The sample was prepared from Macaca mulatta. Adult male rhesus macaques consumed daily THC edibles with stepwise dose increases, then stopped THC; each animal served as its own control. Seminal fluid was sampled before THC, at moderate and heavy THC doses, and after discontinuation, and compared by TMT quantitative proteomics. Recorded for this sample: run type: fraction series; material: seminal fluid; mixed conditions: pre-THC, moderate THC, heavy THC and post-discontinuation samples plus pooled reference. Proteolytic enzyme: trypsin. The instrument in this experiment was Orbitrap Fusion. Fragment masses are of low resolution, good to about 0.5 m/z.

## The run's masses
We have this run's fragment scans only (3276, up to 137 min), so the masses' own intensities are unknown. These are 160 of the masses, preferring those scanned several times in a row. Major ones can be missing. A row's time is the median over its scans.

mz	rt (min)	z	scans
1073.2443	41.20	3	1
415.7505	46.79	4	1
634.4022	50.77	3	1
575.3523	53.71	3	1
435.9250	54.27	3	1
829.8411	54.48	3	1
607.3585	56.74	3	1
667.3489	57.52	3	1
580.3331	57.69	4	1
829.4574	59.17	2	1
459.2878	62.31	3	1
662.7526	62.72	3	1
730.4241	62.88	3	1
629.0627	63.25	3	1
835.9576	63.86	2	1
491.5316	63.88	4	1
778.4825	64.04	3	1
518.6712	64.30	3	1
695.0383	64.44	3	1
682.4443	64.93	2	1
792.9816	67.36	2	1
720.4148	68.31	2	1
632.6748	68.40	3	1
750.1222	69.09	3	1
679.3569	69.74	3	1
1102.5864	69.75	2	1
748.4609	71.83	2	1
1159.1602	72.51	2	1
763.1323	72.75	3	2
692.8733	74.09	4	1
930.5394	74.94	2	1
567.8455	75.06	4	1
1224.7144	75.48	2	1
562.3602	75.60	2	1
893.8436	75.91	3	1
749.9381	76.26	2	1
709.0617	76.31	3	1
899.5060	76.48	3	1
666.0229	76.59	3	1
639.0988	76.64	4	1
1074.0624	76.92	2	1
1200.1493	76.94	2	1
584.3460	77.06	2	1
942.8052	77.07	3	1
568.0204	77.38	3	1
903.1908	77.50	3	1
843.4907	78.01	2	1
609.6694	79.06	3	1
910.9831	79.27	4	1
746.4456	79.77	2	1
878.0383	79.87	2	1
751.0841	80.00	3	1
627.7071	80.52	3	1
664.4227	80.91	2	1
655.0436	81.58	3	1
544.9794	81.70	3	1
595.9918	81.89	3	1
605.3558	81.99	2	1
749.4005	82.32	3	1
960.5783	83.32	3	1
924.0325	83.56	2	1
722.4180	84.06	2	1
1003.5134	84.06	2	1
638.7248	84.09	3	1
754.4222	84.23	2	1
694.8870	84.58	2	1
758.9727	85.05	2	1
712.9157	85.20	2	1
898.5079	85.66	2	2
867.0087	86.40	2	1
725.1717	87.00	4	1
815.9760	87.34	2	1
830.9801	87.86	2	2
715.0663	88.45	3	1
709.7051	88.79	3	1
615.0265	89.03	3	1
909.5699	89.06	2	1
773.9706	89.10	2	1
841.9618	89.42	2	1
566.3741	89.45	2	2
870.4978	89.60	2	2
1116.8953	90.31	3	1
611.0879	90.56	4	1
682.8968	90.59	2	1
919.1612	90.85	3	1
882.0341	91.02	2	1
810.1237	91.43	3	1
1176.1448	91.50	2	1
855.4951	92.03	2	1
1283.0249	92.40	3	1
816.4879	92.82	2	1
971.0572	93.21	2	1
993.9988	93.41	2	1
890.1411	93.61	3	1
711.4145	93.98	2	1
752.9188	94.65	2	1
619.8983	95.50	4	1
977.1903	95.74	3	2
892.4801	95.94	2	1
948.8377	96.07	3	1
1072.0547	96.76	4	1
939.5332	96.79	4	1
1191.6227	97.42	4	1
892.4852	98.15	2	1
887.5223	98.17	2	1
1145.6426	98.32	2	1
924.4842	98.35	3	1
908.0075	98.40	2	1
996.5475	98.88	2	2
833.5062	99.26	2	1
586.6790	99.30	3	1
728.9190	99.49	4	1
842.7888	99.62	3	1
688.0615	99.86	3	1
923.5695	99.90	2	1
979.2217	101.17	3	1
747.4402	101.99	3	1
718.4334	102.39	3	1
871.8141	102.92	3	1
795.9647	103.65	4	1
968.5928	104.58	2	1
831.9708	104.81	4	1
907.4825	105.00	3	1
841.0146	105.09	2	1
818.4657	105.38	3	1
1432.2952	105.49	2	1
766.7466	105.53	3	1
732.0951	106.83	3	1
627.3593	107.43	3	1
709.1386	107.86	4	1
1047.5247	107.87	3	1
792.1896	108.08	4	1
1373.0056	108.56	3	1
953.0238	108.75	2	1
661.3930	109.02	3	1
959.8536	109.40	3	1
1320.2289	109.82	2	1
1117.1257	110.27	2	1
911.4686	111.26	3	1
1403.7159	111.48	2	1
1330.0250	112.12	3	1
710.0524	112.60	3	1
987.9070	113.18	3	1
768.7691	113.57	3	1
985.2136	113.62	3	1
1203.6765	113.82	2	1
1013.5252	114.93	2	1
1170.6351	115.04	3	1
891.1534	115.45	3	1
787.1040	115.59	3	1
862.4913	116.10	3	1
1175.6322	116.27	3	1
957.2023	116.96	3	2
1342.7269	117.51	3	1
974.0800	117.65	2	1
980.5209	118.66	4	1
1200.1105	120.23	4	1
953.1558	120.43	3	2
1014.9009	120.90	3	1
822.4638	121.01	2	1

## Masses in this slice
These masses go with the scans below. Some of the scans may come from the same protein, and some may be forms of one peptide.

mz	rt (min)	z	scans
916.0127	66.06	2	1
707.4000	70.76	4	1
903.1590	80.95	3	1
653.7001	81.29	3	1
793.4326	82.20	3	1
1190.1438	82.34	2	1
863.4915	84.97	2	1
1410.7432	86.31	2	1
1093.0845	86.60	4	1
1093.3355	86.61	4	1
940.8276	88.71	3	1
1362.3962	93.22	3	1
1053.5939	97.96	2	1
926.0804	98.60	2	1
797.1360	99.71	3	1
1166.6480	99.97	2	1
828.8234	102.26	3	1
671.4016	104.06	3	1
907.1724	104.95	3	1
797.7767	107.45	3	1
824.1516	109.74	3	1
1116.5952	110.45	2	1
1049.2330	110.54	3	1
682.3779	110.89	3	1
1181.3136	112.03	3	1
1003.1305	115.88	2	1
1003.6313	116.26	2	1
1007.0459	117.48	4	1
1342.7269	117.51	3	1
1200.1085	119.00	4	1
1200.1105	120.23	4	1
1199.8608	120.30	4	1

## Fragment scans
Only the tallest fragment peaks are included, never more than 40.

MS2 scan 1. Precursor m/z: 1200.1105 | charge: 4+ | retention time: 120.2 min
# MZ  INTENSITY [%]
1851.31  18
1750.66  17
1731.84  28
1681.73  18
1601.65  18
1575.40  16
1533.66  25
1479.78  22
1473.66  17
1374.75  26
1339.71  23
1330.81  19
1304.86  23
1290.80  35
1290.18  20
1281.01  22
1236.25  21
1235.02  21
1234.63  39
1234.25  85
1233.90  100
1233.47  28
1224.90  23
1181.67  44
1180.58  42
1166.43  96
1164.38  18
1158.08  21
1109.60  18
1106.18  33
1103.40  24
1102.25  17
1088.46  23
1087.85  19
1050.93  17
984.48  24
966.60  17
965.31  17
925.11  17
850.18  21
Peak identities: 984.48 -> y8; 1180.58 -> y10; 1233.90 -> y22++; 1290.18 -> y23++; 1339.71 -> y24++; 1533.66 -> y27++; 1731.84 -> b13; 1330.81 -> y24-H2O++; 1575.40 -> b26-H2O++; 1181.67 -> a9
Suggested sequence: (tmtpro)-SQSFVGEIGDLYMWNSVLPPEEILSAYQGTPVPANILDWR as its M+1 isotope
Estimated probability: 0.55
Also possible: none in contention
Source protein: Pentraxin family member (APCS, F7H1V9), if the peptide is right

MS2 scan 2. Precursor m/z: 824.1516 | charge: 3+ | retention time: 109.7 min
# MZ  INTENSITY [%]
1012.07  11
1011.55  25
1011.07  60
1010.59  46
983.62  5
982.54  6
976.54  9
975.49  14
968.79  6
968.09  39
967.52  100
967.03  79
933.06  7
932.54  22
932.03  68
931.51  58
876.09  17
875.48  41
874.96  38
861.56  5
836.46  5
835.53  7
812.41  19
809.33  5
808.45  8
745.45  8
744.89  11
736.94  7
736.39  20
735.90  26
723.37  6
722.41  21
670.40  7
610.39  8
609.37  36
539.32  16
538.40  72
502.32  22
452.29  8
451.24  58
Peak identities: 451.24 -> y1; 538.40 -> y2; 609.37 -> y3; 722.41 -> y4; 835.53 -> y5; 982.54 -> y6; 861.56 -> b5; 975.49 -> b6; 744.89 -> b11++; 875.48 -> b13++; 932.03 -> b14++; 967.52 -> b15++; 1011.07 -> b16++; 735.90 -> b11-H2O++; 452.29 -> y1 isotope; 539.32 -> y2 isotope; 610.39 -> y3 isotope; 723.37 -> y4 isotope; 836.46 -> y5 isotope
Suggested sequence: (tmtpro)-TLTQLNPESSLFIIASK(tmtpro)
Estimated probability: 0.99
Also possible: none in contention
Source protein: Glucose-6-phosphate isomerase (GPI, A0A1D5Q5F5)

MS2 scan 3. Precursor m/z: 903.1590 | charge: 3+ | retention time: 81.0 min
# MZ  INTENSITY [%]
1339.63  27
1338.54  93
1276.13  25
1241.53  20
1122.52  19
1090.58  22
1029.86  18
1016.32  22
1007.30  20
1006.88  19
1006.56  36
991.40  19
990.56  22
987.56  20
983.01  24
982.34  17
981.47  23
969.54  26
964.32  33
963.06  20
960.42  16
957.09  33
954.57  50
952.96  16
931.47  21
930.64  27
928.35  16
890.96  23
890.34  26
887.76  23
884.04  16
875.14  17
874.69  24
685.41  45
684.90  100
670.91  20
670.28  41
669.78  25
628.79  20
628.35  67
Peak identities: 981.47 -> y8; 1241.53 -> y10; 1338.54 -> y11; 670.28 -> y11++; 628.35 -> b5++; 684.90 -> b6++; 969.54 -> b11++; 982.34 -> y8 isotope; 1339.63 -> y11 isotope
Suggested sequence: (tmtpro)-K(tmtpro)YQLNLPPYPDTAC(cam)VYR as its M+1 isotope
Estimated probability: 0.85
Also possible: none in contention
Source protein: NAD(P)H-hydrate epimerase (NAXE, A0A1D5Q3K1)

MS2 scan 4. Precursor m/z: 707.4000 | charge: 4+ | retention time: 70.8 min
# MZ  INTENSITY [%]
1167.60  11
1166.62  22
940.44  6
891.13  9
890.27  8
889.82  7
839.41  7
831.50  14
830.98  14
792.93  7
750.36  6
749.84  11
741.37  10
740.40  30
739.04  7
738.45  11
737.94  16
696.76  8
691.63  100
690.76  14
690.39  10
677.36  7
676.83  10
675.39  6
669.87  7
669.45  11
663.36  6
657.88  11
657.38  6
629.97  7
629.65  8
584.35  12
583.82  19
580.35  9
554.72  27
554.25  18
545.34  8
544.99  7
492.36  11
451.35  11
Peak identities: 451.35 -> y1; 580.35 -> y2; 740.40 -> y3; 839.41 -> y4; 940.44 -> y5; 1166.62 -> y7; 583.82 -> y7++; 676.83 -> y8++; 669.45 -> b6++; 737.94 -> b7++; 492.36 -> b7+++; 830.98 -> b8++; 749.84 -> b13+++; 691.63 -> y14-H2O+++; 741.37 -> y3 isotope; 1167.60 -> y7 isotope
Suggested sequence: (tmtpro)-K(tmtpro)LIM(ox)VQHWPETVC(cam)EK(tmtpro)
Estimated probability: 0.99
Also possible: none in contention
Source protein: Ribonuclease T2 (RNASET2, F7ASF6)

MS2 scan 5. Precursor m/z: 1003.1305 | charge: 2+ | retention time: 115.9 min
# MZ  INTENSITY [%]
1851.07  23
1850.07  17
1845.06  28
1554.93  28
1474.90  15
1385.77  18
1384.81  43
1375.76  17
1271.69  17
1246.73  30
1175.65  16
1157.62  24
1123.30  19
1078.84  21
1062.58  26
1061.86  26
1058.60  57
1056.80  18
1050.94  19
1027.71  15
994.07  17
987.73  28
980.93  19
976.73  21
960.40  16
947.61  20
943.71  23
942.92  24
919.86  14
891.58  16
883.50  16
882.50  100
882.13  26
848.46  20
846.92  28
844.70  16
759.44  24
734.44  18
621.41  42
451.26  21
Peak identities: 451.26 -> y1; 621.41 -> y3; 734.44 -> y4; 848.46 -> y5; 947.61 -> y6; 1062.58 -> y7; 1175.65 -> y8; 1246.73 -> y9; 1375.76 -> y10; 1474.90 -> y11; 759.44 -> b4; 1058.60 -> b7; 1157.62 -> b8; 1271.69 -> b9; 1384.81 -> b10; 1554.93 -> b12; 994.07 -> precursor-H2O++; 1385.77 -> b10 isotope
Suggested sequence: (tmtpro)-LLVEALDVNIGIK(tmtpro)
Estimated probability: 0.99
Also possible: none in contention
Source protein: Gamma-butyrobetaine dioxygenase (BBOX1, F6YUX3)

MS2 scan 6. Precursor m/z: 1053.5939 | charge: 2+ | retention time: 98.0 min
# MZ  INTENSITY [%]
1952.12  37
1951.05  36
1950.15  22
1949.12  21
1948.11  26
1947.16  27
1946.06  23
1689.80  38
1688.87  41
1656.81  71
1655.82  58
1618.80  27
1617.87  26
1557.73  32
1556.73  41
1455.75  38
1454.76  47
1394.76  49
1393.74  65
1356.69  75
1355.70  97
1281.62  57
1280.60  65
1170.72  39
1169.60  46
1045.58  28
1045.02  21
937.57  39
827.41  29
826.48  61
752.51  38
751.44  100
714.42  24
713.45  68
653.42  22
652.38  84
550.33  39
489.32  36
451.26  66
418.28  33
Peak identities: 451.26 -> y1; 550.33 -> y2; 713.45 -> y3; 826.48 -> y4; 1169.60 -> y7; 1355.70 -> y8; 1454.76 -> y9; 1617.87 -> y10; 1688.87 -> y11; 418.28 -> b1; 489.32 -> b2; 652.38 -> b3; 751.44 -> b4; 937.57 -> b5; 1280.60 -> b8; 1393.74 -> b9; 1556.73 -> b10; 1655.82 -> b11; 1045.58 -> precursor-NH3++; 653.42 -> b3 isotope; 714.42 -> y3 isotope; 752.51 -> b4 isotope; 827.41 -> y4 isotope; 1170.72 -> y7 isotope; 1281.62 -> b8 isotope; 1356.69 -> y8 isotope; 1394.76 -> b9 isotope; 1455.75 -> y9 isotope; 1557.73 -> b10 isotope; 1618.80 -> y10 isotope; 1656.81 -> b11 isotope; 1689.80 -> y11 isotope
Suggested sequence: (tmtpro)-LAYVWNNDIYVK(tmtpro)
Estimated probability: 0.99
Also possible: none in contention
Source protein: Dipeptidyl peptidase 4 (DPP4, F6VRB0)

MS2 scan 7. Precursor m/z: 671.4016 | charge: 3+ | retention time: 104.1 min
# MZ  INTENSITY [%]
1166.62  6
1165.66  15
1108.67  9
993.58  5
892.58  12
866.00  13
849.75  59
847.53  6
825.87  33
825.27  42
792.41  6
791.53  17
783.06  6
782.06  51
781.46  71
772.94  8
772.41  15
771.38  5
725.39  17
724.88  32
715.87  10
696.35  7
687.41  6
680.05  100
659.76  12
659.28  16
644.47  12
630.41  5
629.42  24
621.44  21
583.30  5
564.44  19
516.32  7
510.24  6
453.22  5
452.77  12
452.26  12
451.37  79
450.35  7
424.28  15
Peak identities: 451.37 -> y1; 564.44 -> y2; 621.44 -> y3; 847.53 -> y5; 424.28 -> y5++; 452.77 -> y6++; 510.24 -> y7++; 644.47 -> b3; 791.53 -> b4; 892.58 -> b5; 993.58 -> b6; 1108.67 -> b7; 1165.66 -> b8; 583.30 -> b8++; 696.35 -> b10++; 724.88 -> b11++; 781.46 -> b12++; 687.41 -> b10-H2O++; 715.87 -> b11-H2O++; 772.41 -> b12-H2O++; 452.26 -> y1 isotope; 792.41 -> b4 isotope; 1166.62 -> b8 isotope
Suggested sequence: (tmtpro)-ILLFTTDGPEGLK(tmtpro)
Estimated probability: 0.99
Also possible: none in contention
Source protein: Beta-galactosidase-1-like protein (GLB1L, G7N8Z4)

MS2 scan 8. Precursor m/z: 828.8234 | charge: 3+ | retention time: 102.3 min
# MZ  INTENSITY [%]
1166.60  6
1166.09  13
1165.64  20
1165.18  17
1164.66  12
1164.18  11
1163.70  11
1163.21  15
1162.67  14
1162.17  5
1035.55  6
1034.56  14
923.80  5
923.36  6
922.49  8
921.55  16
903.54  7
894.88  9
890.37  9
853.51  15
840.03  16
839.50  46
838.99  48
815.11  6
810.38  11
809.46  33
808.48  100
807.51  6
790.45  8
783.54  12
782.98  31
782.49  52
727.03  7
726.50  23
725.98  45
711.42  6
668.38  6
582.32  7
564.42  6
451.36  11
Peak identities: 451.36 -> y1; 582.32 -> y2; 711.42 -> y3; 808.48 -> y4; 921.55 -> y5; 1034.56 -> y6; 790.45 -> b4; 668.38 -> b6++; 725.98 -> b7++; 782.49 -> b8++; 838.99 -> b9++; 564.42 -> y2-H2O; 809.46 -> y4 isotope; 922.49 -> y5 isotope; 1035.55 -> y6 isotope
Suggested sequence: (tmtpro)-NLEEIK(tmtpro)DLLPEMK(tmtpro)
Estimated probability: 0.99
Also possible: none in contention
Source protein: Ribonuclease T2 (RNASET2, F7ASF6)

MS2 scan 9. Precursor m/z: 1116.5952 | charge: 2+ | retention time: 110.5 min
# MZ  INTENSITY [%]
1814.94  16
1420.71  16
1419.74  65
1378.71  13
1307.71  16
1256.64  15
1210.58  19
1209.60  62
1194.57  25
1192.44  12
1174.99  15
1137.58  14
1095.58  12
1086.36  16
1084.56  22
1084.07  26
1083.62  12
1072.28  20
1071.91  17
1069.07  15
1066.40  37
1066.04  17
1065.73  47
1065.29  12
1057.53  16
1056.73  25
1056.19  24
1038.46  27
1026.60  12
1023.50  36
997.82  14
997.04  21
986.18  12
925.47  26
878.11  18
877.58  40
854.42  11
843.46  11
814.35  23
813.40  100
Peak identities: 813.40 -> y6; 1023.50 -> y8; 1137.58 -> y9; 1194.57 -> y10; 1307.71 -> y11; 1378.71 -> y12; 843.46 -> y14++; 1814.94 -> y15; 854.42 -> b4; 925.47 -> b5; 1038.46 -> b6; 1095.58 -> b7; 1209.60 -> b8; 1419.74 -> b10; 814.35 -> y6 isotope; 1210.58 -> b8 isotope; 1420.71 -> b10 isotope
Suggested sequence: (tmtpro)-LEC(cam)FALGNPIPQINWR
Estimated probability: 0.99
Also possible: none in contention
Source protein: Contactin 3 (CNTN3, F7HRQ9)

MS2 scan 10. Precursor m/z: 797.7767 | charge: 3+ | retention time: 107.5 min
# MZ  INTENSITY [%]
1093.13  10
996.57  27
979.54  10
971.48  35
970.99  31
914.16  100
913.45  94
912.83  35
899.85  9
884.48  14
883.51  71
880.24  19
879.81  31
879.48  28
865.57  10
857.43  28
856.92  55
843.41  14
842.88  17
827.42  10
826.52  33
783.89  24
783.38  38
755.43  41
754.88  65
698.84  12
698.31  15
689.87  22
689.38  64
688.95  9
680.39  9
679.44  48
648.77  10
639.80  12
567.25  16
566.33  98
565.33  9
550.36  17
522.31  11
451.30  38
Peak identities: 451.30 -> y1; 566.33 -> y2; 679.44 -> y3; 826.52 -> y4; 883.51 -> y5; 996.57 -> y6; 648.77 -> b9++; 698.31 -> b10++; 754.88 -> b11++; 783.38 -> b12++; 856.92 -> b13++; 913.45 -> b14++; 971.48 -> b15++; 865.57 -> y5-H2O; 979.54 -> y6-NH3; 639.80 -> b9-H2O++; 689.38 -> b10-H2O++; 567.25 -> y2 isotope; 680.39 -> y3 isotope; 827.42 -> y4 isotope; 884.48 -> y5 isotope
Suggested sequence: (tmtpro)-HYAGDVVYSVIGFIDK(tmtpro)
Estimated probability: 0.90
Also possible: none in contention
Source protein: Unconventional myosin-Id (MYO1D, F7GTU3)

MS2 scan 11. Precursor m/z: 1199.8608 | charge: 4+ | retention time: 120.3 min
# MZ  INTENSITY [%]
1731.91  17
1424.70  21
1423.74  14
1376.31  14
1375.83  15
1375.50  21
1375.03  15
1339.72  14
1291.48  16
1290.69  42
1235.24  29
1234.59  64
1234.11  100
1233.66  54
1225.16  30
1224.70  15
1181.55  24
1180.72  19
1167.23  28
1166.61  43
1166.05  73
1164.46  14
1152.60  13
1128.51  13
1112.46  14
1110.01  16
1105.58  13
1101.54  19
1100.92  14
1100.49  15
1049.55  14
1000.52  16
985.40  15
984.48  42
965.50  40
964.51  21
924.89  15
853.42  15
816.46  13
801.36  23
Peak identities: 816.46 -> y6; 984.48 -> y8; 1180.72 -> y10; 1234.11 -> y22++; 1339.72 -> y24++; 853.42 -> b5; 1152.60 -> b8; 1731.91 -> b13; 1166.05 -> b18++; 1224.70 -> y22-H2O++; 985.40 -> y8 isotope
Suggested sequence: (tmtpro)-SQSFVGEIGDLYMWNSVLPPEEILSAYQGTPVPANILDWR
Estimated probability: 0.60
Also possible: none in contention
Source protein: Pentraxin family member (APCS, F7H1V9), if the peptide is right

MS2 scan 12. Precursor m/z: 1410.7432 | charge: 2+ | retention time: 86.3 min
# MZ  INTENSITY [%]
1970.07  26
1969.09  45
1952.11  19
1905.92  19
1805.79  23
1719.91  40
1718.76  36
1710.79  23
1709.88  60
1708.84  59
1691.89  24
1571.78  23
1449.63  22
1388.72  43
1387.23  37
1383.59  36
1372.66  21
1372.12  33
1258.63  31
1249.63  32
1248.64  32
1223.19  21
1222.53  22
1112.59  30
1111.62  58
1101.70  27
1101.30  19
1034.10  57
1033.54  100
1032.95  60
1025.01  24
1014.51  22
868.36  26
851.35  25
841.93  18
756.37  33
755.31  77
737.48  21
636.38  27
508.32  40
Peak identities: 508.32 -> y2; 636.38 -> y3; 737.48 -> y4; 851.35 -> y5; 1014.51 -> y6; 1101.70 -> y7; 1248.64 -> y8; 1708.84 -> y12; 1952.11 -> y14; 1033.54 -> y15++; 1222.53 -> y18++; 755.31 -> b4; 868.36 -> b5; 1111.62 -> b7; 1571.78 -> b11; 1718.76 -> b12; 1805.79 -> b13; 1969.09 -> b14; 1691.89 -> y12-NH3; 756.37 -> b4 isotope; 1112.59 -> b7 isotope; 1249.63 -> y8 isotope; 1709.88 -> y12 isotope; 1719.91 -> b12 isotope; 1970.07 -> b14 isotope
Suggested sequence: (tmtpro)-AYTDLSRPYSLFSYNTQGK(tmtpro) as its M+1 isotope
Estimated probability: 0.99
Also possible: none in contention
Source protein: Pentraxin family member (APCS, F7H1V9)

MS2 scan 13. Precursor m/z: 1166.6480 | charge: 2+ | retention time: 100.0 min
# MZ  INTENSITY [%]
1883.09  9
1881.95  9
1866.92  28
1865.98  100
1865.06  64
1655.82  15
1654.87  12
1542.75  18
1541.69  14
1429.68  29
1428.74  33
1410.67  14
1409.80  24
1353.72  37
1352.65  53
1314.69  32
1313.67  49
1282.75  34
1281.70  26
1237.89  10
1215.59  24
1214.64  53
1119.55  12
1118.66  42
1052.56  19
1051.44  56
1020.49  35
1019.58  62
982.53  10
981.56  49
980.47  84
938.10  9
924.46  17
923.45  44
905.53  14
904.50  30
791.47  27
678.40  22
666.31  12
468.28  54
Peak identities: 666.31 -> y3; 923.45 -> y5; 980.47 -> y6; 1051.44 -> y7; 1214.64 -> y8; 1313.67 -> y9; 1428.74 -> y10; 1541.69 -> y11; 1654.87 -> y12; 1865.06 -> y14; 468.28 -> b1; 678.40 -> b3; 791.47 -> b4; 904.50 -> b5; 1019.58 -> b6; 1118.66 -> b7; 1281.70 -> b8; 1352.65 -> b9; 1409.80 -> b10; 1881.95 -> b14; 905.53 -> b5 isotope; 924.46 -> y5 isotope; 981.56 -> y6 isotope; 1020.49 -> b6 isotope; 1052.56 -> y7 isotope; 1119.55 -> b7 isotope; 1215.59 -> y8 isotope; 1314.69 -> y9 isotope; 1353.72 -> b9 isotope; 1429.68 -> y10 isotope; 1655.82 -> y12 isotope; 1883.09 -> b14 isotope
Suggested sequence: (tmtpro)-YPLLLDVYAGPC(cam)SQK(tmtpro)
Estimated probability: 0.99
Also possible: none in contention
Source protein: Dipeptidyl peptidase 4 (DPP4, F6VRB0)

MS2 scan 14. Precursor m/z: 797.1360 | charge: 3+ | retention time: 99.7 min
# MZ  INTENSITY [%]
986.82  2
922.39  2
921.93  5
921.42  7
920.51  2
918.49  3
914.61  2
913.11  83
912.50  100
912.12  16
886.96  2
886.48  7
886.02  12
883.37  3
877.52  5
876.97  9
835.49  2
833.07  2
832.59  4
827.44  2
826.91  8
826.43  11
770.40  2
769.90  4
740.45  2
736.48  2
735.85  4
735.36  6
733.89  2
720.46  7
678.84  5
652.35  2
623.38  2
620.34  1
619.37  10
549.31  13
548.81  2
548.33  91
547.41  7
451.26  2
Peak identities: 548.33 -> y2; 619.37 -> y3; 720.46 -> y4; 918.49 -> b7; 735.36 -> b12++; 921.42 -> b16++; 769.90 -> b13-H2O++; 826.43 -> b14-H2O++; 912.50 -> b16-H2O++; 886.02 -> b15++ or y14++
Suggested sequence: (tmtpro)-GNSGGIQPDLLISLTAPK(tmtpro)
Estimated probability: 0.90
Also possible: none in contention
Source protein: NAD(P)H-hydrate epimerase (NAXE, A0A1D5Q3K1)

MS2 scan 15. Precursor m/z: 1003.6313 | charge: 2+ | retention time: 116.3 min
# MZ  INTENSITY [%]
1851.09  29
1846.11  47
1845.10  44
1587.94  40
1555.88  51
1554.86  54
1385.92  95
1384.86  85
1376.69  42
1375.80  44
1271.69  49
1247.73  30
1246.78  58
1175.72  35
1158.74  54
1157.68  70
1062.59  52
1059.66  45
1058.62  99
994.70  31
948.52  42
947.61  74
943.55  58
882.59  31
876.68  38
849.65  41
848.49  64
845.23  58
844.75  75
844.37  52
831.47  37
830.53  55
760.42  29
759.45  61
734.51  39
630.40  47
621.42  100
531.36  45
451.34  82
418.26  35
Peak identities: 451.34 -> y1; 621.42 -> y3; 734.51 -> y4; 848.49 -> y5; 947.61 -> y6; 1062.59 -> y7; 1175.72 -> y8; 1246.78 -> y9; 1375.80 -> y10; 1587.94 -> y12; 418.26 -> b1; 531.36 -> b2; 630.40 -> b3; 759.45 -> b4; 830.53 -> b5; 943.55 -> b6; 1058.62 -> b7; 1157.68 -> b8; 1271.69 -> b9; 1384.86 -> b10; 1554.86 -> b12; 760.42 -> b4 isotope; 831.47 -> b5 isotope; 849.65 -> y5 isotope; 948.52 -> y6 isotope; 1059.66 -> b7 isotope; 1158.74 -> b8 isotope; 1247.73 -> y9 isotope; 1376.69 -> y10 isotope; 1555.88 -> b12 isotope
Suggested sequence: (tmtpro)-LLVEALDVNIGIK(tmtpro) as its M+1 isotope
Estimated probability: 0.99
Also possible: none in contention
Source protein: Gamma-butyrobetaine dioxygenase (BBOX1, F6YUX3)

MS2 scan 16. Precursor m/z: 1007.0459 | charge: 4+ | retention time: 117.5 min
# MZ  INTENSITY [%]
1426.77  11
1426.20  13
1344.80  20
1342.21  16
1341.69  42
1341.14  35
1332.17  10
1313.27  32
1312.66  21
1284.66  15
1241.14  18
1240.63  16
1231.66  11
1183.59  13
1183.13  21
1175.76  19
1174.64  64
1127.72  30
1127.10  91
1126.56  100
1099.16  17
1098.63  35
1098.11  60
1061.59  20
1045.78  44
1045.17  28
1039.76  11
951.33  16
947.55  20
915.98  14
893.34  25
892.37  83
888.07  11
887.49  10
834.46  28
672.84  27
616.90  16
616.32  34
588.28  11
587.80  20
Peak identities: 892.37 -> y8; 1098.11 -> y17++; 1126.56 -> y18++; 1183.13 -> y19++; 1241.14 -> y20++; 1284.66 -> y21++; 1312.66 -> y22++; 1341.69 -> y23++; 1426.20 -> y25++; 951.33 -> y25+++; 834.46 -> b5; 947.55 -> b6; 1061.59 -> b7; 1174.64 -> b8; 587.80 -> b8++; 1231.66 -> b9; 616.32 -> b9++; 1344.80 -> b10; 672.84 -> b10++; 887.49 -> b15++; 915.98 -> b16++; 1332.17 -> y23-H2O++; 893.34 -> y8 isotope; 1175.76 -> b8 isotope
Suggested sequence: (tmtpro)-TITDVINIGIGGSDLGPLM(ox)VTEALK(tmtpro)PYSSEGPR
Estimated probability: 0.90
Also possible: none in contention
Source protein: Glucose-6-phosphate isomerase (GPI, A0A1D5Q5F5)

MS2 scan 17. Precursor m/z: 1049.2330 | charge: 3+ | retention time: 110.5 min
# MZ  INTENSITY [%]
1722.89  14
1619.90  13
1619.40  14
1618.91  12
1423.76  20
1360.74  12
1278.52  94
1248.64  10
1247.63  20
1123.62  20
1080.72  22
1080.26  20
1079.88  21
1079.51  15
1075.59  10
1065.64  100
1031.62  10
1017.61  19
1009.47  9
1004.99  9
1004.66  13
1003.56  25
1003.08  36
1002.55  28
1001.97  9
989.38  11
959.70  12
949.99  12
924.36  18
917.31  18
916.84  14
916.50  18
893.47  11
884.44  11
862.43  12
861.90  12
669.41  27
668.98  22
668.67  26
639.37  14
Peak identities: 1075.59 -> y10; 1247.63 -> y12; 1360.74 -> y13; 1722.89 -> y16; 862.43 -> y16++; 1423.76 -> b10; 893.47 -> b13++; 949.99 -> b14++; 884.44 -> b13-H2O++; 1248.64 -> y12 isotope
Suggested sequence: (tmtpro)-TYPALETLTEPHQLTATLSC(cam)VIGVAR
Estimated probability: 0.60
Also possible: none in contention
Source protein: Proteasome activator complex subunit 4 (PSME4, H9ET09), if the peptide is right

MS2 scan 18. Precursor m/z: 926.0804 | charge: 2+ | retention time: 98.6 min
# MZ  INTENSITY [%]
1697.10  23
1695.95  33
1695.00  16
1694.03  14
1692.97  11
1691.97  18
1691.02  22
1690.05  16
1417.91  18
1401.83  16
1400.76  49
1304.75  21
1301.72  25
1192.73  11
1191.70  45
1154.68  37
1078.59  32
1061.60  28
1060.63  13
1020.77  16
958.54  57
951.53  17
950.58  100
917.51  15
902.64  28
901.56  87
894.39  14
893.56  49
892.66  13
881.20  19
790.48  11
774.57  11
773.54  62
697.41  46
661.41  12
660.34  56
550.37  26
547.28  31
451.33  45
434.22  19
Peak identities: 451.33 -> y1; 550.37 -> y2; 697.41 -> y3; 893.56 -> y5; 950.58 -> y6; 1078.59 -> y7; 1191.70 -> y8; 1304.75 -> y9; 1417.91 -> y10; 434.22 -> b1; 547.28 -> b2; 660.34 -> b3; 773.54 -> b4; 901.56 -> b5; 958.54 -> b6; 1154.68 -> b8; 1301.72 -> b9; 1400.76 -> b10; 1060.63 -> y7-H2O; 1061.60 -> y7-NH3; 661.41 -> b3 isotope; 774.57 -> b4 isotope; 894.39 -> y5 isotope; 902.64 -> b5 isotope; 951.53 -> y6 isotope; 1192.73 -> y8 isotope; 1401.83 -> b10 isotope
Suggested sequence: (tmtpro)-ELLLQGPVFVK(tmtpro)
Estimated probability: 0.99
Also possible: none in contention
Source protein: Contactin 3 (CNTN3, F7HRQ9)

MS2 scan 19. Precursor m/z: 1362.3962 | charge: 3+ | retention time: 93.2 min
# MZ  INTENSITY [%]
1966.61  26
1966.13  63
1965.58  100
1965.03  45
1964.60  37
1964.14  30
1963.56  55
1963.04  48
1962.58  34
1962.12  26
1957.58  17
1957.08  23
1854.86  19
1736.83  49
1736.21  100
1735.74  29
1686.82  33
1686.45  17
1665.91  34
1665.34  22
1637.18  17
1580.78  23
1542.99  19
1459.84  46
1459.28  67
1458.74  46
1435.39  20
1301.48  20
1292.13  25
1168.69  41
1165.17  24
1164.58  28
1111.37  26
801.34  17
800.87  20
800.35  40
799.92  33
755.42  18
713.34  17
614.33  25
Peak identities: 614.33 -> y2; 713.34 -> y3; 1168.69 -> y7; 1665.91 -> y23++; 755.42 -> b4; 1458.74 -> b10; 1459.28 -> b20++; 1580.78 -> b22++; 1637.18 -> b23++; 1686.82 -> b24++; 1736.21 -> b25++; 1111.37 -> b7 or y23+++
Suggested sequence: (tmtpro)-AYTDLSRPYSLFSYNTQ(deam)GK(tmtpro)DNELVVYK(tmtpro)
Estimated probability: 0.40
Also possible: (tmtpro)-AYTDLSRPYSLFSYN(deam)TQGK(tmtpro)DNELVVYK(tmtpro) (0.30)
Too few site-determining ions to place the modification firmly.
Source protein: Pentraxin family member (APCS, F7H1V9), if the peptide is right

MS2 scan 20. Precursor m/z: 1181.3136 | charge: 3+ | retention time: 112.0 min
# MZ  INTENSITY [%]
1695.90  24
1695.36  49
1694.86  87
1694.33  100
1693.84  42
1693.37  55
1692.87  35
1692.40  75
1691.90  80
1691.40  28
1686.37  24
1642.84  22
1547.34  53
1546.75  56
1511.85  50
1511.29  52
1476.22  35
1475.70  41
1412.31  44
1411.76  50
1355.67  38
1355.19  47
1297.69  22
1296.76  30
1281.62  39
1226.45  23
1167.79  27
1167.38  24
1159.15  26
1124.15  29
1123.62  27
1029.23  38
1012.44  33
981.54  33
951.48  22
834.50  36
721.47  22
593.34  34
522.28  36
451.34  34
Peak identities: 451.34 -> y1; 522.28 -> y2; 593.34 -> y3; 721.47 -> y4; 834.50 -> y5; 981.54 -> y6; 1167.79 -> y7; 1296.76 -> y8; 951.48 -> y11++; 1012.44 -> b6; 1226.45 -> b8; 1123.62 -> b15++; 1281.62 -> b17++; 1355.19 -> b18++; 1475.70 -> b20++; 1511.29 -> b21++; 1546.75 -> b22++; 1297.69 -> y8 isotope
Suggested sequence: (tmtpro)-TFTTQETITNAETAK(tmtpro)EWFLQAAK(tmtpro)
Estimated probability: 0.99
Also possible: none in contention
Source protein: Glucose-6-phosphate isomerase (GPI, A0A1D5Q5F5)

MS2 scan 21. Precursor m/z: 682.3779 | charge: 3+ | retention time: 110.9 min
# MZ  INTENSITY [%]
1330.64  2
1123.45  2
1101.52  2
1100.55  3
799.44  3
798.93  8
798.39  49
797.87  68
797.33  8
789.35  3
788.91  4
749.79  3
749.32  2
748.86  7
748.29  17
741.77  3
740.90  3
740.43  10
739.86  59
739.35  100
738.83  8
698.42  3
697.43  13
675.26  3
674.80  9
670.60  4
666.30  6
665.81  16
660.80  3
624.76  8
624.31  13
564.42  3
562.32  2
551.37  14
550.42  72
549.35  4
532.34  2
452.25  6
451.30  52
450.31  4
Peak identities: 451.30 -> y1; 550.42 -> y2; 697.43 -> y3; 798.39 -> y4; 562.32 -> b3; 1100.55 -> b7; 624.31 -> b8++; 674.80 -> b9++; 748.29 -> b10++; 797.87 -> b11++; 532.34 -> y2-H2O; 1330.64 -> b9-H2O; 665.81 -> b9-H2O++; 739.35 -> b10-H2O++; 788.91 -> b11-H2O++; 452.25 -> y1 isotope; 551.37 -> y2 isotope; 698.42 -> y3 isotope; 1101.52 -> b7 isotope
Suggested sequence: (tmtpro)-GTVFFDEFTFVK(tmtpro)
Estimated probability: 0.99
Also possible: none in contention
Source protein: Pantetheinase (EGK_15340, G7MQC4)

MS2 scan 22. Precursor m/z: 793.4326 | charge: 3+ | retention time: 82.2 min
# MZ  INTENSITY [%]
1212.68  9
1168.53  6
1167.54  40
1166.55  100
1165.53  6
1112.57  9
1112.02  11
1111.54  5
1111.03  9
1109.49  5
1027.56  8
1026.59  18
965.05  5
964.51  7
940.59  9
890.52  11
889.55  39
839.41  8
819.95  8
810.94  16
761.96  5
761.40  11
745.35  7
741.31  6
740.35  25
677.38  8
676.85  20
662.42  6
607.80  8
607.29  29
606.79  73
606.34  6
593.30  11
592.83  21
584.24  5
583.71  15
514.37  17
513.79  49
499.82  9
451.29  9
Against scan 4, the neutral mass is about 448.29 Da lighter. Recurring here: scan 4's y1, y3, y4, y5, y7, y7++ and y8++. Moved by the same mass, divided by the ion's charge: scan 4's b7++ to 513.79 (b6++ here), b8++ to 606.79 (b7++ here).
Peak identities: 451.29 -> y1; 740.35 -> y3; 839.41 -> y4; 940.59 -> y5; 1166.55 -> y7; 583.71 -> y7++; 676.85 -> y8++; 745.35 -> y9++; 662.42 -> b3; 889.55 -> b5; 1026.59 -> b6; 513.79 -> b6++; 1212.68 -> b7; 606.79 -> b7++; 819.95 -> b11++; 964.51 -> b13++; 810.94 -> b11-H2O++; 761.40 -> b4 or b10-H2O++; 741.31 -> y3 isotope; 890.52 -> b5 isotope; 1027.56 -> b6 isotope; 1167.54 -> y7 isotope
Suggested sequence: (tmtpro)-LIMVQHWPETVC(cam)EK(tmtpro)
Estimated probability: 0.99
Also possible: none in contention
Source protein: Ribonuclease T2 (RNASET2, F7ASF6)

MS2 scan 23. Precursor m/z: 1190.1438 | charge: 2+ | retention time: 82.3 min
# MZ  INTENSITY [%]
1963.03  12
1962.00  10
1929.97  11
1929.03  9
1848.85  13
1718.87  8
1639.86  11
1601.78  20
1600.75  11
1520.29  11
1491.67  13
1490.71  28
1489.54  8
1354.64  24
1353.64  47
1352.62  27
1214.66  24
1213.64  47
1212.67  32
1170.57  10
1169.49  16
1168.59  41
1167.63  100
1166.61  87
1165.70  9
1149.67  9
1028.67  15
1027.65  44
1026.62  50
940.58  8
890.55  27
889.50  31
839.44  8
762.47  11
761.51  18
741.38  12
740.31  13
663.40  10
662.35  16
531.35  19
Compared with scan 22, this peptide measures about 1.00 Da heavier. Recurring here: that scan's b3, y3, y4, y5 and y7.
Peak identities: 740.31 -> y3; 839.44 -> y4; 940.58 -> y5; 1166.61 -> y7; 1352.62 -> y8; 1848.85 -> y12; 1962.00 -> y13; 531.35 -> b2; 662.35 -> b3; 761.51 -> b4; 890.55 -> b5; 1213.64 -> b7; 1639.86 -> b11; 1929.03 -> b13; 1600.75 -> y10-H2O; 1601.78 -> y10-NH3; 762.47 -> b4 isotope; 1214.66 -> b7 isotope; 1929.97 -> b13 isotope; 1963.03 -> y13 isotope
Suggested sequence: (tmtpro)-LIMVQ(deam)HWPETVC(cam)EK(tmtpro)
Estimated probability: 0.50
Also possible: (tmtpro)-LIMVQHWPETVC(cam)EK(tmtpro) as its M+1 isotope (0.10)
Deamidation and a 13C precursor both add about 1 Da.
Source protein: Ribonuclease T2 (RNASET2, F7ASF6), if the peptide is right

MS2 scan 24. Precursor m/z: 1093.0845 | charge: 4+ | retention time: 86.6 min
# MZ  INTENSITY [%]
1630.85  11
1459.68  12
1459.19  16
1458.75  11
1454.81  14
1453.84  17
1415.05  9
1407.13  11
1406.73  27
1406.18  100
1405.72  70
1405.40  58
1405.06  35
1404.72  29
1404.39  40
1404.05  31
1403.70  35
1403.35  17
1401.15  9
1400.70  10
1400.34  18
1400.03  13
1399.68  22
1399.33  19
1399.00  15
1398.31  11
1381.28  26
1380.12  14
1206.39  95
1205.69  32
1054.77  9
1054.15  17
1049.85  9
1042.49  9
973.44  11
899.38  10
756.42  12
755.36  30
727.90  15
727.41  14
Peak identities: 899.38 -> y4; 1453.84 -> y9; 1399.68 -> y18++; 1054.77 -> y21+++; 1205.69 -> y25+++; 755.36 -> b4; 1042.49 -> b15++; 1459.19 -> b20++; 1054.15 -> b22+++; 727.41 -> y9++ or a4; 756.42 -> b4 isotope; 1454.81 -> y9 isotope
Suggested sequence: (tmtpro)-AYTDLSRPYSLFSYNTQGK(tmtpro)DNELVVYK(tmtpro)ER
Estimated probability: 0.90
Also possible: none in contention
Source protein: Pentraxin family member (APCS, F7H1V9)

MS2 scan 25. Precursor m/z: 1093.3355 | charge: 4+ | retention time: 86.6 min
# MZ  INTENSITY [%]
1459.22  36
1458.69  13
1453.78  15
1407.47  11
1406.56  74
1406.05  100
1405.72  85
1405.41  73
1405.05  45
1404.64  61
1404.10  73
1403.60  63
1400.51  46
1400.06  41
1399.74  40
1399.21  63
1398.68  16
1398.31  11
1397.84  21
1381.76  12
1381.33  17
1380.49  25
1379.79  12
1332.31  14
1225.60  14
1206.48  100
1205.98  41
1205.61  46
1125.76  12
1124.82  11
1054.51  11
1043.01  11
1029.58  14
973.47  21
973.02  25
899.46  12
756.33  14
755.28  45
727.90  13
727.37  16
Peak identities: 899.46 -> y4; 1453.78 -> y9; 1029.58 -> y12++; 1399.74 -> y18++; 1205.98 -> y25+++; 1332.31 -> y28+++; 755.28 -> b4; 1459.22 -> b20++; 973.02 -> b20+++; 1124.82 -> b24+++; 727.37 -> y9++ or a4; 756.33 -> b4 isotope
Suggested sequence: (tmtpro)-AYTDLSRPYSLFSYNTQGK(tmtpro)DNELVVYK(tmtpro)ER as its M+1 isotope
Estimated probability: 0.30
Also possible: (tmtpro)-AYTDLSRPYSLFSYN(deam)TQGK(tmtpro)DNELVVYK(tmtpro)ER (0.15); (tmtpro)-AYTDLSRPYSLFSYNTQ(deam)GK(tmtpro)DNELVVYK(tmtpro)ER (0.15)
Source protein: Pentraxin family member (APCS, F7H1V9), if the peptide is right

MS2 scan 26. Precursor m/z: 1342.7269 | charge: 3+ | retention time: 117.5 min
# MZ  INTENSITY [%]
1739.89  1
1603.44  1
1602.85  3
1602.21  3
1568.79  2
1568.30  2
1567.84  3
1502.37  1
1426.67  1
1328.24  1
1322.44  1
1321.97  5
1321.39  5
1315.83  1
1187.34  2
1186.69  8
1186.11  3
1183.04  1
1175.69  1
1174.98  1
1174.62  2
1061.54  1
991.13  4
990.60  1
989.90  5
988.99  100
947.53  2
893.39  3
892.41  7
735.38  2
Peak identities: 892.41 -> y8; 988.99 -> y26+++; 735.38 -> b4; 947.53 -> b6; 1061.54 -> b7; 1174.62 -> b8; 1567.84 -> b25++; 893.39 -> y8 isotope
Suggested sequence: (tmtpro)-TITDVINIGIGGSDLGPLM(ox)VTEALK(tmtpro)PYSSEGPR as its M+1 isotope
Estimated probability: 0.40
Also possible: (tmtpro)-TITDVIN(deam)IGIGGSDLGPLM(ox)VTEALK(tmtpro)PYSSEGPR (0.05)
Deamidation and a 13C precursor both add about 1 Da.
Source protein: Glucose-6-phosphate isomerase (GPI, A0A1D5Q5F5), if the peptide is right

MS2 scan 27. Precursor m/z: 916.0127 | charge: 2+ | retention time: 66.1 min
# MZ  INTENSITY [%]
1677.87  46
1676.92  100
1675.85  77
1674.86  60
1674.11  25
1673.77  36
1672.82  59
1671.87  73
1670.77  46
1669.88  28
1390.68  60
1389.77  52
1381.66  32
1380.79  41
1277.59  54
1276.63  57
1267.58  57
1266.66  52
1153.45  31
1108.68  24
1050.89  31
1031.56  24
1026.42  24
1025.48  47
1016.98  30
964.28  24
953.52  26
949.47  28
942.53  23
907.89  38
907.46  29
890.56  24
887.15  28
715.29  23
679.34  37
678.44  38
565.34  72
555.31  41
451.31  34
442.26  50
Peak identities: 451.31 -> y1; 565.34 -> y2; 678.44 -> y3; 953.52 -> y5; 1276.63 -> y7; 1389.77 -> y8; 442.26 -> b1; 555.31 -> b2; 715.29 -> b3; 1025.48 -> b5; 1153.45 -> b6; 1266.66 -> b7; 1380.79 -> b8; 1026.42 -> b5 isotope; 1277.59 -> y7 isotope; 1381.66 -> b8 isotope
Suggested sequence: (tmtpro)-HIC(cam)YFQINK(tmtpro)
Estimated probability: 0.99
Also possible: none in contention
Source protein: Dipeptidyl peptidase 4 (DPP4, F6VRB0)

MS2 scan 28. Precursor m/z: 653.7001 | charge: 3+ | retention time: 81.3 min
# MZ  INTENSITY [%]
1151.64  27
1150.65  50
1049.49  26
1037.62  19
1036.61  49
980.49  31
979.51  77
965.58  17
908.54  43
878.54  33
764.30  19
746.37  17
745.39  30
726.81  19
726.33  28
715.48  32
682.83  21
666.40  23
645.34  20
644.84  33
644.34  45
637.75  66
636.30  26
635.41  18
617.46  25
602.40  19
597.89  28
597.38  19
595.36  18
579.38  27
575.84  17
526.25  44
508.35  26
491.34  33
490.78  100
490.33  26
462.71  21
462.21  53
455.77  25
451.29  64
Against scan 13, this peptide measures about 373.20 Da lighter. The peaks in common include scan 13's y3. Moved by the same mass: scan 13's b7 to 745.39 (b4 here), b8 to 908.54 (b5 here), b9 to 979.51 (b6 here), b10 to 1036.61 (b7 here).
Peak identities: 451.29 -> y1; 579.38 -> y2; 666.40 -> y3; 462.21 -> y5++; 526.25 -> y7++; 745.39 -> b4; 908.54 -> b5; 979.51 -> b6; 490.33 -> b6++; 1036.61 -> b7; 746.37 -> b4 isotope; 1037.62 -> b7 isotope
Suggested sequence: (tmtpro)-LLDVYAGPC(cam)SQK(tmtpro)
Estimated probability: 0.99
Also possible: none in contention
Source protein: Dipeptidyl peptidase 4 (DPP4, F6VRB0)

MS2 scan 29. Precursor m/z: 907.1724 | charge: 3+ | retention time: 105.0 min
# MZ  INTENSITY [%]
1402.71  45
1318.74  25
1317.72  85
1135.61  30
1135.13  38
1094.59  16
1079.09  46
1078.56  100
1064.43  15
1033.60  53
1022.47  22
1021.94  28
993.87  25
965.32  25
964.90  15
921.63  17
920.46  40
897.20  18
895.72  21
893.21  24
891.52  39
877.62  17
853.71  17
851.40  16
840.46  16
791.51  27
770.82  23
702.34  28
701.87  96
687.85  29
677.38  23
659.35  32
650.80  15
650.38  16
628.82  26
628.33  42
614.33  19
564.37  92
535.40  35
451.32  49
Peak identities: 451.32 -> y1; 564.37 -> y2; 677.38 -> y3; 791.51 -> y4; 920.46 -> y5; 1317.72 -> y9; 659.35 -> y9++; 628.33 -> b8++; 1402.71 -> b9; 701.87 -> b9++; 851.40 -> b12++; 965.32 -> b14++; 1021.94 -> b15++; 1078.56 -> b16++; 1135.13 -> b17++; 650.38 -> y9-H2O++; 891.52 -> b13-H2O++; 535.40 -> b7++ or b2; 921.63 -> y5 isotope; 1318.74 -> y9 isotope
Suggested sequence: (tmtpro)-TEHLGLNWFPNSVENILK(tmtpro)
Estimated probability: 0.99
Also possible: none in contention
Source protein: Proteasome activator complex subunit 4 (PSME4, H9ET09)

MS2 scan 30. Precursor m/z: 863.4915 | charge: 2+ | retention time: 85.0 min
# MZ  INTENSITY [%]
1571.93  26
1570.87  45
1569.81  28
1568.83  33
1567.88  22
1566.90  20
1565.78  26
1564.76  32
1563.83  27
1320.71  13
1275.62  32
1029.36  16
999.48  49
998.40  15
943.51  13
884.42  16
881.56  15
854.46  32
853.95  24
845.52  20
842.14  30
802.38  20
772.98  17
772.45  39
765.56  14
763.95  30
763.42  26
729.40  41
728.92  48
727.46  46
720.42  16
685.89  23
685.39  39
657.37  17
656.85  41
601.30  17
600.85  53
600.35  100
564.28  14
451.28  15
Peak identities: 451.28 -> y1; 564.28 -> y2; 727.46 -> y3; 943.51 -> y5; 1320.71 -> y8; 884.42 -> b5; 999.48 -> b6; 1275.62 -> b8; 765.56 -> b4-H2O; 854.46 -> precursor-H2O++
Suggested sequence: (tmtpro)-TYTLTDYLK(tmtpro)
Estimated probability: 0.90
Also possible: none in contention
Source protein: Dipeptidyl peptidase 4 (DPP4, F6VRB0)

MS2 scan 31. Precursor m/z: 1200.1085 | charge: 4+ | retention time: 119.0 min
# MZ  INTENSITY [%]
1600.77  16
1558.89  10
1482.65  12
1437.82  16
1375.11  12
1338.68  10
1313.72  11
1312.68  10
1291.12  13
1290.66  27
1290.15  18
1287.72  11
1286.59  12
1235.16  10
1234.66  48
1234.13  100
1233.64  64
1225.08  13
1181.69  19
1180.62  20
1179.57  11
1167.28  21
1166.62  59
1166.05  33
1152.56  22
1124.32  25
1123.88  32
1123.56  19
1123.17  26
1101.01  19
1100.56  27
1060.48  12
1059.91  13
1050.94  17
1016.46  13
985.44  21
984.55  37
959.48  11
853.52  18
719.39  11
Peak identities: 984.55 -> y8; 1180.62 -> y10; 1338.68 -> y12; 1234.13 -> y22++; 1290.66 -> y23++; 853.52 -> b5; 1152.56 -> b8; 1437.82 -> b11; 1600.77 -> b12; 1166.05 -> b18++; 985.44 -> y8 isotope; 1181.69 -> y10 isotope
Suggested sequence: (tmtpro)-SQSFVGEIGDLYMWNSVLPPEEILSAYQGTPVPANILDWR as its M+1 isotope
Estimated probability: 0.50
Also possible: (tmtpro)-SQSFVGEIGDLYMWN(deam)SVLPPEEILSAYQGTPVPANILDWR (0.05)
Source protein: Pentraxin family member (APCS, F7H1V9), if the peptide is right

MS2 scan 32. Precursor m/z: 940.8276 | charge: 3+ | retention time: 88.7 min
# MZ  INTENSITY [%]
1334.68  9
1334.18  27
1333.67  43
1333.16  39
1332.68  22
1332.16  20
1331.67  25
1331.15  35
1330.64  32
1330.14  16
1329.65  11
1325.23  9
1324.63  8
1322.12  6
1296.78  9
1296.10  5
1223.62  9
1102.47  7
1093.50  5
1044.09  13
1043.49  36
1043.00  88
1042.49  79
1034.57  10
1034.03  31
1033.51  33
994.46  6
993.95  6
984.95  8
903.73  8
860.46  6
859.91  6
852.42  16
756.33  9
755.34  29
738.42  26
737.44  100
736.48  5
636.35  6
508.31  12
Peak identities: 508.31 -> y2; 636.35 -> y3; 737.44 -> y4; 852.42 -> y5; 1102.47 -> y7; 1033.51 -> y15++; 1223.62 -> y18++; 755.34 -> b4; 859.91 -> b12++; 903.73 -> b13++; 984.95 -> b14++; 1043.00 -> b15++; 738.42 -> y4 isotope; 756.33 -> b4 isotope
Suggested sequence: (tmtpro)-AYTDLSRPYSLFSYN(deam)TQGK(tmtpro)
Estimated probability: 0.90
Also possible: none in contention
Source protein: Pentraxin family member (APCS, F7H1V9)

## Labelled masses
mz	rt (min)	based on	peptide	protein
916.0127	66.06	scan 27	(tmtpro)-HIC(cam)YFQINK(tmtpro)	DPP4
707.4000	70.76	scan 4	(tmtpro)-K(tmtpro)LIM(ox)VQHWPETVC(cam)EK(tmtpro)	RNASET2
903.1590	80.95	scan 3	(tmtpro)-K(tmtpro)YQLNLPPYPDTAC(cam)VYR as its M+1 isotope	NAXE
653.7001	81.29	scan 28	(tmtpro)-LLDVYAGPC(cam)SQK(tmtpro)	DPP4
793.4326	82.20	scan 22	(tmtpro)-LIMVQHWPETVC(cam)EK(tmtpro)	RNASET2
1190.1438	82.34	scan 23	(tmtpro)-LIMVQ(deam)HWPETVC(cam)EK(tmtpro) (uncertain)	RNASET2, if the peptide is right
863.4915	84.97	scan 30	(tmtpro)-TYTLTDYLK(tmtpro)	DPP4
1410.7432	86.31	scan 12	(tmtpro)-AYTDLSRPYSLFSYNTQGK(tmtpro) as its M+1 isotope	APCS
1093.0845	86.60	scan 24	(tmtpro)-AYTDLSRPYSLFSYNTQGK(tmtpro)DNELVVYK(tmtpro)ER	APCS
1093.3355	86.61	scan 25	(tmtpro)-AYTDLSRPYSLFSYNTQGK(tmtpro)DNELVVYK(tmtpro)ER as its M+1 isotope (only a guess)	APCS, if the peptide is right
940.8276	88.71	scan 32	(tmtpro)-AYTDLSRPYSLFSYN(deam)TQGK(tmtpro)	APCS
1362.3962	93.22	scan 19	(tmtpro)-AYTDLSRPYSLFSYNTQ(deam)GK(tmtpro)DNELVVYK(tmtpro) (only a guess)	APCS, if the peptide is right
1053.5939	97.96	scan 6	(tmtpro)-LAYVWNNDIYVK(tmtpro)	DPP4
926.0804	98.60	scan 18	(tmtpro)-ELLLQGPVFVK(tmtpro)	CNTN3
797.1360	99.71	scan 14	(tmtpro)-GNSGGIQPDLLISLTAPK(tmtpro)	NAXE
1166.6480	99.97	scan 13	(tmtpro)-YPLLLDVYAGPC(cam)SQK(tmtpro)	DPP4
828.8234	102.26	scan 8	(tmtpro)-NLEEIK(tmtpro)DLLPEMK(tmtpro)	RNASET2
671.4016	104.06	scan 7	(tmtpro)-ILLFTTDGPEGLK(tmtpro)	GLB1L
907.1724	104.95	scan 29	(tmtpro)-TEHLGLNWFPNSVENILK(tmtpro)	PSME4
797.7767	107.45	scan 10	(tmtpro)-HYAGDVVYSVIGFIDK(tmtpro)	MYO1D
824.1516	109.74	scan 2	(tmtpro)-TLTQLNPESSLFIIASK(tmtpro)	GPI
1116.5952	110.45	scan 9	(tmtpro)-LEC(cam)FALGNPIPQINWR	CNTN3
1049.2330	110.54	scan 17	(tmtpro)-TYPALETLTEPHQLTATLSC(cam)VIGVAR (uncertain)	PSME4, if the peptide is right
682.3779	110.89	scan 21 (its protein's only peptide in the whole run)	(tmtpro)-GTVFFDEFTFVK(tmtpro)	Pantetheinase (G7MQC4) (rests on one peptide)
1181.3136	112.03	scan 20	(tmtpro)-TFTTQETITNAETAK(tmtpro)EWFLQAAK(tmtpro)	GPI
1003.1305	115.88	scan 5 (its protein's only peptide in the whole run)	(tmtpro)-LLVEALDVNIGIK(tmtpro)	BBOX1 (rests on one peptide)
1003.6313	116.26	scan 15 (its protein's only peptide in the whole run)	(tmtpro)-LLVEALDVNIGIK(tmtpro) as its M+1 isotope	BBOX1 (rests on one peptide)
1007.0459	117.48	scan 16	(tmtpro)-TITDVINIGIGGSDLGPLM(ox)VTEALK(tmtpro)PYSSEGPR	GPI
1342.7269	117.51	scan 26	(tmtpro)-TITDVINIGIGGSDLGPLM(ox)VTEALK(tmtpro)PYSSEGPR as its M+1 isotope (only a guess)	GPI, if the peptide is right
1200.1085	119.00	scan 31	(tmtpro)-SQSFVGEIGDLYMWNSVLPPEEILSAYQGTPVPANILDWR as its M+1 isotope (only a guess)	APCS, if the peptide is right
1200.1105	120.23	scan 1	(tmtpro)-SQSFVGEIGDLYMWNSVLPPEEILSAYQGTPVPANILDWR as its M+1 isotope (uncertain)	APCS, if the peptide is right
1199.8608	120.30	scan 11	(tmtpro)-SQSFVGEIGDLYMWNSVLPPEEILSAYQGTPVPANILDWR (uncertain)	APCS, if the peptide is right

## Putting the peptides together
- Scans 2, 16 and 20: 3 peptides of Glucose-6-phosphate isomerase (GPI, A0A1D5Q5F5). These scans cover residues 190-222 and 237-276 of its 600 residues. Scan 26 may belong here too.
- Scans 3 and 14: 2 peptides of NAD(P)H-hydrate epimerase (NAXE, A0A1D5Q3K1). These scans cover residues 247-264 and 289-305 of its 307 residues.
- Scans 4, 8 and 22: 3 peptides of Ribonuclease T2 (RNASET2, F7ASF6). These scans cover residues 36-50 and 82-94 of its 256 residues. Scan 23 may belong here too.
- Scans 6, 13, 27, 28 and 30: 5 peptides of Dipeptidyl peptidase 4 (DPP4, F6VRB0). These scans cover residues 42-50, 164-175, 383-391 and 540-554 of its 766 residues.
- Scans 9 and 18: 2 peptides of Contactin 3 (CNTN3, F7HRQ9). These scans cover residues 20-30 and 247-262 of its 1028 residues.
- Scans 12, 24 and 32: 2 peptides of Pentraxin family member (APCS, F7H1V9). These scans cover residues 58-86 of its 223 residues. Scans 1, 11, 19, 25 and 31 may belong here too.